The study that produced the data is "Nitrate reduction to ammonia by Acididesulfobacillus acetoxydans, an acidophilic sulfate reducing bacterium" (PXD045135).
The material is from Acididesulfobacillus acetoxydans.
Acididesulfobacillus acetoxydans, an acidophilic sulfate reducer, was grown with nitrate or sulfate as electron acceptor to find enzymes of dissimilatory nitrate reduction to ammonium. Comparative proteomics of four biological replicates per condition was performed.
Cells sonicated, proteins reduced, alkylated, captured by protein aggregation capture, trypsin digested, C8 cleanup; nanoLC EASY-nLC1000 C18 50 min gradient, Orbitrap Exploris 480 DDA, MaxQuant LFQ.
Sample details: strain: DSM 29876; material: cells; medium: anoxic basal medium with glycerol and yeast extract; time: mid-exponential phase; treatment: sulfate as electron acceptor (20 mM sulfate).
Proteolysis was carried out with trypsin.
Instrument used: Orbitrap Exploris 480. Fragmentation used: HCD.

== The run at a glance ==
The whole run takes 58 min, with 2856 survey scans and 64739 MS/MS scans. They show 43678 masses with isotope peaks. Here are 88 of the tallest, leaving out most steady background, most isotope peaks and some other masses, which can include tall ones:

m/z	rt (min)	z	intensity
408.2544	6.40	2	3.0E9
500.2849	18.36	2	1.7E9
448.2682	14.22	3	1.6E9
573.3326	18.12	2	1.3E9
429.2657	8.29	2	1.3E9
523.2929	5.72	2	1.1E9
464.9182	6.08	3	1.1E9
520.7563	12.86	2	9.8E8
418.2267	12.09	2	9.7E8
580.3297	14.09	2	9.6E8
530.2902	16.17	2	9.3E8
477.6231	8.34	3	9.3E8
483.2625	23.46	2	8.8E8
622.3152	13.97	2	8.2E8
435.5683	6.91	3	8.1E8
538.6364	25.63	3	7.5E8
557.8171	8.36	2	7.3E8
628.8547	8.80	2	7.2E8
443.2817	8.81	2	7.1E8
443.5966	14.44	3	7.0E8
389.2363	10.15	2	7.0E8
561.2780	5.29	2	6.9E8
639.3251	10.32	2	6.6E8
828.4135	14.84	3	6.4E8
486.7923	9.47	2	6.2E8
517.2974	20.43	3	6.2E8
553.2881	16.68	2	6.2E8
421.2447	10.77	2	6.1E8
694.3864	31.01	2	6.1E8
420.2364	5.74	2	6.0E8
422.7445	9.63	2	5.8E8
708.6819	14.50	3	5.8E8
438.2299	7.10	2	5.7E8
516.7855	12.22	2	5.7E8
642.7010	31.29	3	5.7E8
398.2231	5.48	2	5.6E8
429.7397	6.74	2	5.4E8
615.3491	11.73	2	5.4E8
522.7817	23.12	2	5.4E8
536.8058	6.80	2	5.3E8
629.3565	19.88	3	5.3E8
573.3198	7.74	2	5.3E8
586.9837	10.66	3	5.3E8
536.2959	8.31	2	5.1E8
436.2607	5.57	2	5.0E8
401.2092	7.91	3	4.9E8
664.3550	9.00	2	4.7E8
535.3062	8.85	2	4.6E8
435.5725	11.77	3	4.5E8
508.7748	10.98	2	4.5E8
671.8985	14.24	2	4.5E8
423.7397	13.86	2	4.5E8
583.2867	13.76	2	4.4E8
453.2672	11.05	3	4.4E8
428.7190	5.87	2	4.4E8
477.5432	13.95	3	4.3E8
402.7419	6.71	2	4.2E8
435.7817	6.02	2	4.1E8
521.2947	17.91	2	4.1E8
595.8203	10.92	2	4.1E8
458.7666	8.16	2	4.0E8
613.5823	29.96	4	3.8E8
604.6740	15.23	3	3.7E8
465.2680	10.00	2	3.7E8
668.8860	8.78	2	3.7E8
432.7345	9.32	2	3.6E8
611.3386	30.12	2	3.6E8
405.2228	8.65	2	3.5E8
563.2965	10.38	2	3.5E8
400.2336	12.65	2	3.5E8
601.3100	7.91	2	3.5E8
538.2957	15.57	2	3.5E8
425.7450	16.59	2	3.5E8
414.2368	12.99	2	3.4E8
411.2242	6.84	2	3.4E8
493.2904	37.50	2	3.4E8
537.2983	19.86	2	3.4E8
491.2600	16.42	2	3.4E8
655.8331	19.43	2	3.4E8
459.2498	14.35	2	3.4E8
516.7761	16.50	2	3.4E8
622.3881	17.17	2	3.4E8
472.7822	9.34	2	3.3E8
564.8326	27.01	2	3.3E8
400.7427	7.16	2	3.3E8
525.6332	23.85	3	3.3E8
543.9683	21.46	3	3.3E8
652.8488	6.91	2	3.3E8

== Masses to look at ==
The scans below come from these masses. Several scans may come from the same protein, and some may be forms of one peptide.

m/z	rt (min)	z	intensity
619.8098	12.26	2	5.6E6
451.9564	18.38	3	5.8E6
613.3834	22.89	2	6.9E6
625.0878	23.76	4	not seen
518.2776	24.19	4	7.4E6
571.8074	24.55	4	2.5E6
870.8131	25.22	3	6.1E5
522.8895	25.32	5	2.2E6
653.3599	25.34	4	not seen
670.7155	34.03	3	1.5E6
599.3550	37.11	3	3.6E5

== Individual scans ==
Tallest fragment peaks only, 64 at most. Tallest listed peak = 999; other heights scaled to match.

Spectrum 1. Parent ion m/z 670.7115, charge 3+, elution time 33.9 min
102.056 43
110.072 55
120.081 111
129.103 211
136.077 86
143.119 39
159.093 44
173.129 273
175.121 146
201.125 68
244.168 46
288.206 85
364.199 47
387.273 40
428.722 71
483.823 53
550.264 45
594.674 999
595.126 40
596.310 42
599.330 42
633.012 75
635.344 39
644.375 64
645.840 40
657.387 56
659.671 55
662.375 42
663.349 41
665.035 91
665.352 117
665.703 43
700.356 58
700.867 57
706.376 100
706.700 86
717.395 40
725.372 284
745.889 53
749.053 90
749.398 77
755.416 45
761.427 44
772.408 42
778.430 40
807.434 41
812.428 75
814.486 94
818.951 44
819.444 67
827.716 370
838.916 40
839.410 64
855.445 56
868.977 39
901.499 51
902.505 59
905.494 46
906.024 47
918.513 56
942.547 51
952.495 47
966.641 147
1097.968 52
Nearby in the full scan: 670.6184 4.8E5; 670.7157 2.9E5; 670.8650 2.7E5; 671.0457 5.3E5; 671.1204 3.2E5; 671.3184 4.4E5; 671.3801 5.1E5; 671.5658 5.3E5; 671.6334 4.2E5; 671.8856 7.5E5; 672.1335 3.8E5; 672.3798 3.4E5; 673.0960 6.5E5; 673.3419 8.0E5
Ranking:
#1 IDARRDELVQAVQELVR (confidence 0.99)
Labelled peaks:
594.67 y15+++
175.12 y1+
814.49 y7+
665.04 p-NH3+++
812.43 b14++
428.72 b7++
201.13 a2+
839.41 b7-NH3+
644.38 y5+
918.51 b16++
942.55 y8+
952.50 b8-NH3+
364.20 b6++
102.06 imm(E)
387.27 y3+
868.98 b15++

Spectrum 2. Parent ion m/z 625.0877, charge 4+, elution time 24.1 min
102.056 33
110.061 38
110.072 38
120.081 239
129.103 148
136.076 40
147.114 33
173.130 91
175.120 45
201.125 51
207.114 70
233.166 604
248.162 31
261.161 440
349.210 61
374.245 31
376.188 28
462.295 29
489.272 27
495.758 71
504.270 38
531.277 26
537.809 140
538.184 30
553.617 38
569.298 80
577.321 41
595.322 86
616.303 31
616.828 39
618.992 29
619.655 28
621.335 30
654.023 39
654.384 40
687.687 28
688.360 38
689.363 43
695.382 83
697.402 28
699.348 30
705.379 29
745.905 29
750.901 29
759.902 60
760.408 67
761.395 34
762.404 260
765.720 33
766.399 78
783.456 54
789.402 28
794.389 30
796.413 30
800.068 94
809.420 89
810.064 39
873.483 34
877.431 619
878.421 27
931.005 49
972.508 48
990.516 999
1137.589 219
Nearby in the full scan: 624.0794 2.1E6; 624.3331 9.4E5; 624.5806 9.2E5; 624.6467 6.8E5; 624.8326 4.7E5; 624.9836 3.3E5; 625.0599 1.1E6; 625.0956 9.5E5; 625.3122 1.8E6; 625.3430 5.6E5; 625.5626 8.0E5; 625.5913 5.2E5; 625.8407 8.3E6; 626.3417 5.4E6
Ranking:
#1 GGQGKVEITHILEEGKGEFAGKGR (confidence 0.60)
Labelled peaks:
990.52 b10-NH3+
120.08 imm(F)
766.40 b15-NH3++
495.76 b10-NH3++
175.12 y1+
689.36 y13++
110.07 imm(H)
504.27 b10++
102.06 imm(E)
745.91 y14++
Another precursor seems to contribute: IFLDGQDITTK, 2+, precursor 625.84. Ions: y1+ 147.11, y2+ 248.16, b2+ 261.16, y3+ 349.21, b3+ 374.25, y4+ 462.30, b4+ 489.27, y5+ 577.32, y6+ 705.38, y7+ 762.40, y8+ 877.43

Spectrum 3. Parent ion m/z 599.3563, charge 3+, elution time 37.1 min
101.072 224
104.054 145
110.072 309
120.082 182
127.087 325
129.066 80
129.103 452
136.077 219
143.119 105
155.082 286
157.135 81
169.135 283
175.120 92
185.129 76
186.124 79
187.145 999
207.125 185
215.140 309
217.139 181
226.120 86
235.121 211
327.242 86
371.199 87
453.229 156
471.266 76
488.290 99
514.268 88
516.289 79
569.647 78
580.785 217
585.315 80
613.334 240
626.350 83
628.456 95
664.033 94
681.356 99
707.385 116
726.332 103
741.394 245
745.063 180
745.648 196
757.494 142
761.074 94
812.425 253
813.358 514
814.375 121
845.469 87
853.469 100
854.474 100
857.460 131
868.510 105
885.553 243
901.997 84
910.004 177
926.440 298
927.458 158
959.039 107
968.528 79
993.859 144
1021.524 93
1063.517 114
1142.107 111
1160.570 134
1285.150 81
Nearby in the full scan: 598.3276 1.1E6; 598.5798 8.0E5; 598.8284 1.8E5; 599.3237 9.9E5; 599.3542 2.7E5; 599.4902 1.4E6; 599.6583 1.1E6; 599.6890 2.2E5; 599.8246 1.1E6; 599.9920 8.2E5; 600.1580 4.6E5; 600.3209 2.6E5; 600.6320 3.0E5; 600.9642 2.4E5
Ranking:
#1 RDELVQAVQELVRIK (confidence 0.90)
Labelled peaks:
129.10 y1-H2O+
812.43 b7+
741.39 b6+
885.55 y7+
613.33 b5+
101.07 imm(Q)
757.49 y6+
628.46 y5+
514.27 b4+
371.20 b6++

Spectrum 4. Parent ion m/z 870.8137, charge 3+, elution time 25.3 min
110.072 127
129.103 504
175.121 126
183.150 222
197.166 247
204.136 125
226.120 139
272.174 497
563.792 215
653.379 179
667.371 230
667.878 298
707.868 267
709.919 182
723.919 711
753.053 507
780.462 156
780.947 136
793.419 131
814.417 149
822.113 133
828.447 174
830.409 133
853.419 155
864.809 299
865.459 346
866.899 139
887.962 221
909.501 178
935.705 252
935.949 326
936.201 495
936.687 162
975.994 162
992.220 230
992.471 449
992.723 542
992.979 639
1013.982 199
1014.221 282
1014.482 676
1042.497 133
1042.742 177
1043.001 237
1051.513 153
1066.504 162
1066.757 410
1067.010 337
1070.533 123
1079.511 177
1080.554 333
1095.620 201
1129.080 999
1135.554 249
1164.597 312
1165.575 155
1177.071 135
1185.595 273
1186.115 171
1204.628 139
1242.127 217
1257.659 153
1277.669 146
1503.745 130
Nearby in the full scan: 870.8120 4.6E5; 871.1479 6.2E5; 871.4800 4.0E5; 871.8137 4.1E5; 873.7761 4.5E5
Ranking:
#1 GLRGGQGKVEITHILEEGKGEFAGK (confidence 0.90)
Labelled peaks:
723.92 b14++
129.10 y1-H2O+
1164.60 y11+
864.81 p-H2O+++
667.88 b13++ iso1
707.87 y13++
667.37 b13++
1095.62 b11+
909.50 b17++
780.46 b15++
1051.51 y10+
1277.67 y12+
793.42 y8+
110.07 imm(H)
204.14 y2+

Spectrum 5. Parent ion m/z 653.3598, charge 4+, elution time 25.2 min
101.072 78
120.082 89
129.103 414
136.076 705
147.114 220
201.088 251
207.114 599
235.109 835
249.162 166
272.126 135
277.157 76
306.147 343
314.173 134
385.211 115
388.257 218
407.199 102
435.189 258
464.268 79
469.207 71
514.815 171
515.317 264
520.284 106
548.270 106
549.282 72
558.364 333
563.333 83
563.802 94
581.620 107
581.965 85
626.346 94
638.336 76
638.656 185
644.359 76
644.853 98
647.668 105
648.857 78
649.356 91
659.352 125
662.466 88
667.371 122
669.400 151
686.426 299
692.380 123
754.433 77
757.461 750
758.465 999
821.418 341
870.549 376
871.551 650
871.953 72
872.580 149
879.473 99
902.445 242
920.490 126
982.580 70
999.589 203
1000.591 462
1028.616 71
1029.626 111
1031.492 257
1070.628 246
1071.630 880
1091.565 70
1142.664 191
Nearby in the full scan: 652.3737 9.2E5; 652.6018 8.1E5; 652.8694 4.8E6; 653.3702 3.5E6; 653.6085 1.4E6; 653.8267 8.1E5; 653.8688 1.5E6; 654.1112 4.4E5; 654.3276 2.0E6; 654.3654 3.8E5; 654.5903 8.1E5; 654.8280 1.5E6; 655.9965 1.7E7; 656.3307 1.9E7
Ranking:
#1 GLRGGQGKVEITHILEEGKGEFAGK (confidence 0.60)
Labelled peaks:
129.10 y1-H2O+
147.11 y1+
920.49 y17-NH3++
667.37 b13++
879.47 y16++
626.35 b7+
120.08 imm(F)
101.07 imm(Q)
648.86 p-H2O++++
754.43 b8+
Another precursor seems to contribute: YAAELAQGIGAIK, 2+, precursor 652.87. Ions: b2+ 235.11, b3+ 306.15, y4+ 388.26, b4+ 435.19, y6+ 558.36, y7+ 686.43, y8+ 757.46, y9+ 870.55, y10+ 999.59, y11+ 1070.63

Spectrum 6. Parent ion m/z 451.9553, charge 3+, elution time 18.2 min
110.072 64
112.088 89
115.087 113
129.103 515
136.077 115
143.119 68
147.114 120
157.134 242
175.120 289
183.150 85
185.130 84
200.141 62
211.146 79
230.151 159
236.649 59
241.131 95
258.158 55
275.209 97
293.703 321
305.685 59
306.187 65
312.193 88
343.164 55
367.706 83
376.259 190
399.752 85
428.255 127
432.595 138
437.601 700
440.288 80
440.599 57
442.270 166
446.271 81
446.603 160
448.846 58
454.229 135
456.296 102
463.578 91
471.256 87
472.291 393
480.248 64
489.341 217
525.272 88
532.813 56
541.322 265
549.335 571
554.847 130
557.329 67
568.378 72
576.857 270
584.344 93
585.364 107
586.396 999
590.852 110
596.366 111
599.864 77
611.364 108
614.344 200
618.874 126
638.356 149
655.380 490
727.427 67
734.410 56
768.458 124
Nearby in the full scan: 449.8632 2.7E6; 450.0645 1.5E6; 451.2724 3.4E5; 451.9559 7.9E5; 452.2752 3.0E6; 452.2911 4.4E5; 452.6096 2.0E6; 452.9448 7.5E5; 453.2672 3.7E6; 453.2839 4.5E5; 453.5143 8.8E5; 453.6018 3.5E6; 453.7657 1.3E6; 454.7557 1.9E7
Ranking:
#1 ALKDLNLPLTKK (confidence 0.99)
Labelled peaks:
586.40 y5+
129.10 y1-H2O+
655.38 b6+
293.70 y5++
576.86 y10-NH3++
157.13 a2+
489.34 y4+
376.26 y3+
638.36 b6-NH3+
428.26 b4+
768.46 b7+
147.11 y1+
585.36 y10++
275.21 y2+
312.19 internal PLT
471.26 internal KDLN
185.13 b2+
440.29 internal PLTK
568.38 y5-H2O+
343.16 internal DLN

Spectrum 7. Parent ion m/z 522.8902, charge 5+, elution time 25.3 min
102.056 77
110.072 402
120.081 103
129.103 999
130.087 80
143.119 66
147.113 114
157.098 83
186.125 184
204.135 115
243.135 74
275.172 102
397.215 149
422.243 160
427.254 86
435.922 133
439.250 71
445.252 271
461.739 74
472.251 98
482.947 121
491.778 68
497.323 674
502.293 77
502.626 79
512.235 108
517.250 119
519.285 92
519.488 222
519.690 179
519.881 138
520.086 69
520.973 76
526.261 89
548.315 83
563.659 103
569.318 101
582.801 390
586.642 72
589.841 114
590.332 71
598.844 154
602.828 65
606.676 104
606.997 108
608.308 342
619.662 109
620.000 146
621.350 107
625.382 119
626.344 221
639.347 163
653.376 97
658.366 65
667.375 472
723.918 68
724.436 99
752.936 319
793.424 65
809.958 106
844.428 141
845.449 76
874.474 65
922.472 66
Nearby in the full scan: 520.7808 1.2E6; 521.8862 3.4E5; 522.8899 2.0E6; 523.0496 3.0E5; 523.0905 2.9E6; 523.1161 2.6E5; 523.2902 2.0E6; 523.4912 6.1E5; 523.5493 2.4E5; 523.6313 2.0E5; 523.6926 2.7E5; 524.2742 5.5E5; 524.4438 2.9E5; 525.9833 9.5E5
Same neutral mass as scan 4, at another charge and at about the same time. The peaks in common include that scan's b13++, b14++, y2+ and y8+.
Ranking:
#1 GLRGGQGKVEITHILEEGKGEFAGK (confidence 0.99)
Labelled peaks:
129.10 y1-H2O+
667.38 b13++
110.07 imm(H)
582.80 y11++
608.31 y6+
445.25 b13+++
519.49 p-NH3^5
626.34 b7+
186.13 y2-H2O+
519.69 p-NH3^5 iso1
639.35 y12++
422.24 y4+
598.84 b12++
397.22 y8++
620.00 y17+++ iso1
482.95 b14+++
517.25 y10-H2O++
204.14 y2+
589.84 b12-H2O++
147.11 y1+
619.66 y17+++
606.68 b17+++
120.08 imm(F)
563.66 b16+++
275.17 y3+
569.32 b6+
472.25 y13+++
519.29 p-H2O^5
526.26 y10++
427.25 b9++
548.32 b11++
130.09 y1-NH3+
102.06 imm(E)
461.74 y9++
243.14 internal EI
586.64 y16+++
590.33 b12-NH3++
723.92 b14++
491.78 b10++
922.47 y9+
143.12 a2+
658.37 b13-H2O++
793.42 y8+

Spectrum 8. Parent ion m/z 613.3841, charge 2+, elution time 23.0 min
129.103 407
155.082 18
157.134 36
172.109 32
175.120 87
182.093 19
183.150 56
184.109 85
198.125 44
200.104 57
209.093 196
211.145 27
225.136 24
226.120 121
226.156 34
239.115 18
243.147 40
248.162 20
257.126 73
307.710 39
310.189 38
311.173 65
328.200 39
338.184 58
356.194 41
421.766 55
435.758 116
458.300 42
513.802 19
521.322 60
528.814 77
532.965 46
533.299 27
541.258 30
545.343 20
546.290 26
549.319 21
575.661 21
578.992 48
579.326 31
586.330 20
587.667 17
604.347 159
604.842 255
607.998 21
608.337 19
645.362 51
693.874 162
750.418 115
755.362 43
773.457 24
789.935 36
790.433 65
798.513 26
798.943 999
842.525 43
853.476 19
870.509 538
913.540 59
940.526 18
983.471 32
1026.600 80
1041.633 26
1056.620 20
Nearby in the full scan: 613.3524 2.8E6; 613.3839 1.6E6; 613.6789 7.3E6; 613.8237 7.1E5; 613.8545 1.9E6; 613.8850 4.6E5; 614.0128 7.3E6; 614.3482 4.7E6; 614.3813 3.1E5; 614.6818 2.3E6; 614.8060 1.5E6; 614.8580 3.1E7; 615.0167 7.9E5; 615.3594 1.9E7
Relative to scan 6, the neutral mass is about 128.09 Da lighter. Moved by the same mass, divided by the ion's charge: that scan's y3+ to 248.16 (y2+ here), y5+ to 458.30 (y4+ here), y10++ to 521.32 (y9++ here).
Ranking:
#1 ALKDLNLPLTK (confidence 0.90)
Labelled peaks:
129.10 y1-H2O+
521.32 y9++
913.54 y8+
458.30 y4+
157.13 a2+
798.51 y7+
1041.63 y9+
248.16 y2+

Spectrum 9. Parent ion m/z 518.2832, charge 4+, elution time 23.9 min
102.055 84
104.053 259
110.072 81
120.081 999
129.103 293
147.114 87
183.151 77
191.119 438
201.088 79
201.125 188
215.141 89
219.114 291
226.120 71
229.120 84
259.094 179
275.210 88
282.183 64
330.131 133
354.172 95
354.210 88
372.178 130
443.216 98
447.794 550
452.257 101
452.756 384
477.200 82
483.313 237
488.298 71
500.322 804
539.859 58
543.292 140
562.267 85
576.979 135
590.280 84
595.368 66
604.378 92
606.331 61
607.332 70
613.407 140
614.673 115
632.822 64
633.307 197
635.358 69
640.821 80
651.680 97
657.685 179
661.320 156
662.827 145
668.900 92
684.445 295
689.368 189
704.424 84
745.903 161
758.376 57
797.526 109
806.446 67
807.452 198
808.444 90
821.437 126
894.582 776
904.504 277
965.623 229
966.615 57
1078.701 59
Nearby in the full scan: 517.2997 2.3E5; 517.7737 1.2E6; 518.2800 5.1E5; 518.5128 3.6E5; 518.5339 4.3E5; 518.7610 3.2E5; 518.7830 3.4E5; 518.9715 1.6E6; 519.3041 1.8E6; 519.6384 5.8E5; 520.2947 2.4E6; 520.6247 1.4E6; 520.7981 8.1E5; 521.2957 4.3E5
Ranking:
#1 VEITHILEEGKGEFAGKGR (confidence 0.99)
Labelled peaks:
120.08 imm(F)
689.37 y13++
201.13 a2+
657.69 y18+++
745.90 y14++
543.29 y15+++
576.98 y16+++
372.18 internal LEE
821.44 y8+
614.67 y17+++
102.06 imm(E)
229.12 b2+
110.07 imm(H)
488.30 y5+
635.36 y6+
632.82 y12++
Another precursor seems to contribute: FAEEIAPLAIPQKK, 3+, precursor 518.97. Ions: y1+ 147.11, b2+ 219.11, y2+ 275.21, b4+ 477.20, y4+ 500.32, y5+ 613.41, y6+ 684.45, b7+ 758.38, y7+ 797.53, y8+ 894.58, y9+ 965.62, y10+ 1078.70

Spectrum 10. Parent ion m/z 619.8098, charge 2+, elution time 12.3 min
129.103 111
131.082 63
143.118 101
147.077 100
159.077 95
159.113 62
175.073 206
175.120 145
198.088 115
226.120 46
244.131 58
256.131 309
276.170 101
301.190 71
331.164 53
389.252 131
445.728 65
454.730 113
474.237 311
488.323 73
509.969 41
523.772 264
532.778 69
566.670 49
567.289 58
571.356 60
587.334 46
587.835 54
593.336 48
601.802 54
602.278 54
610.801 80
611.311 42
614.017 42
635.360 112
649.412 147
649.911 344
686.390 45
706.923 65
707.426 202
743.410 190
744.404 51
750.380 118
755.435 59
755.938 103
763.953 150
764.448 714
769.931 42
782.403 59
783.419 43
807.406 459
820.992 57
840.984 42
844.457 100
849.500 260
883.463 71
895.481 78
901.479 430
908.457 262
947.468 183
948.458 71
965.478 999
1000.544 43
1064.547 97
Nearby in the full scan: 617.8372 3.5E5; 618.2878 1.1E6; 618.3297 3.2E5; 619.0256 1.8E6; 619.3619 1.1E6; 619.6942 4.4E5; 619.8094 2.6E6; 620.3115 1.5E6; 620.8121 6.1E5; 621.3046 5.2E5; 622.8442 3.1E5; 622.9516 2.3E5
Ranking:
#1 SSVGTGDM(+15.99)VLTR (confidence 0.99)
Labelled peaks:
965.48 y9+
807.41 y7+
901.48 y9-CH4SO+
474.24 y9-H2O++
256.13 b3-H2O+
523.77 y10-H2O++
908.46 y8+
175.07 b2+
743.41 y7-CH4SO+
947.47 y9-H2O+
175.12 y1+
389.25 y3+
750.38 y6+
454.73 y8++
635.36 y5+
276.17 y2+
147.08 a2+
844.46 y8-CH4SO+
1064.55 y10+
159.08 internal GT
610.80 p-H2O++
488.32 y4+
948.46 y9-NH3+
532.78 y10++
445.73 y8-H2O++
131.08 internal GT-CO
571.36 y5-CH4SO+
244.13 internal SVG
567.29 y11-H2O++
331.16 b4+
226.12 internal SVG-H2O
686.39 y6-CH4SO+
1000.54 y10-CH4SO+

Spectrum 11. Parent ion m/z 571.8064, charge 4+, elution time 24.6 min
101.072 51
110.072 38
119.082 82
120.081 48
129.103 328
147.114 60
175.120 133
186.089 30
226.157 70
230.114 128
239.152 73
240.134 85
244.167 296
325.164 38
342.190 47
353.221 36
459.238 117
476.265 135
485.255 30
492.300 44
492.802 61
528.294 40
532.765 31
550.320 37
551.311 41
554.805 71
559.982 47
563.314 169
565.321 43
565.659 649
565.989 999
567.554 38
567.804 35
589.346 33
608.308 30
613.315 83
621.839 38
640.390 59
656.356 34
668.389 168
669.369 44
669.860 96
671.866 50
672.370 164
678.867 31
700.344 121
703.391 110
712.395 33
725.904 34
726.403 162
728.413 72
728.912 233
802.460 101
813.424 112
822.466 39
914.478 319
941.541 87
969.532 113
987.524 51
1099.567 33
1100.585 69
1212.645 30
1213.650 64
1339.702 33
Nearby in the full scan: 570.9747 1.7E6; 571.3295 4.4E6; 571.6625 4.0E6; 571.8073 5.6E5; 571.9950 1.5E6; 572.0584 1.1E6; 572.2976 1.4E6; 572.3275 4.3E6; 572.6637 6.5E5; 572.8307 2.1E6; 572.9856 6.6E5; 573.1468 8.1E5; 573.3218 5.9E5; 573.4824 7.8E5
Ranking:
#1 GGQGKVEITHILEEGKGEFAGK (confidence 0.60)
Labelled peaks:
129.10 y1-H2O+
147.11 y1+
101.07 imm(Q)
120.08 imm(F)
567.55 p-NH3++++
110.07 imm(H)
567.80 p-NH3++++ iso1
608.31 y6+

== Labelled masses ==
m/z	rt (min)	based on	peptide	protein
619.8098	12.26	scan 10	SSVGTGDM(+15.99)VLTR	Cupin 2 conserved barrel domain protein (A0A8S0W3L0)
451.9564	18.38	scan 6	ALKDLNLPLTKK	Beta-Ala-Xaa dipeptidase (A0A8S0WPU6)
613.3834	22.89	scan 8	ALKDLNLPLTK	Beta-Ala-Xaa dipeptidase (A0A8S0WPU6)
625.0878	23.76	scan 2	GGQGKVEITHILEEGKGEFAGKGR (uncertain)	Cupin 2 conserved barrel domain protein (A0A8S0W3L0), if the peptide is right
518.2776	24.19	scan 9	VEITHILEEGKGEFAGKGR	Cupin 2 conserved barrel domain protein (A0A8S0W3L0)
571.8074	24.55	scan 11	GGQGKVEITHILEEGKGEFAGK (uncertain)	Cupin 2 conserved barrel domain protein (A0A8S0W3L0), if the peptide is right
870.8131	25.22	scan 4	GLRGGQGKVEITHILEEGKGEFAGK	Cupin 2 conserved barrel domain protein (A0A8S0W3L0)
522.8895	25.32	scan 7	GLRGGQGKVEITHILEEGKGEFAGK	Cupin 2 conserved barrel domain protein (A0A8S0W3L0)
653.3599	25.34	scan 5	GLRGGQGKVEITHILEEGKGEFAGK (uncertain)	Cupin 2 conserved barrel domain protein (A0A8S0W3L0), if the peptide is right
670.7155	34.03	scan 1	IDARRDELVQAVQELVR	Beta-Ala-Xaa dipeptidase (A0A8S0WPU6)
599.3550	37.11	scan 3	RDELVQAVQELVRIK	Beta-Ala-Xaa dipeptidase (A0A8S0WPU6)

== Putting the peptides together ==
- Scans 1, 3, 6 and 8: 4 peptides of Beta-Ala-Xaa dipeptidase (DEACI_2857, A0A8S0WPU6). These scans cover residues 7-25 and 128-139 of its 459 residues.
- Scans 4, 7, 9 and 10: 3 peptides of Cupin 2 conserved barrel domain protein (DEACI_2467, A0A8S0W3L0). These scans cover residues 19-45 and 86-97 of its 124 residues. Scans 2, 5 and 11 may belong here too.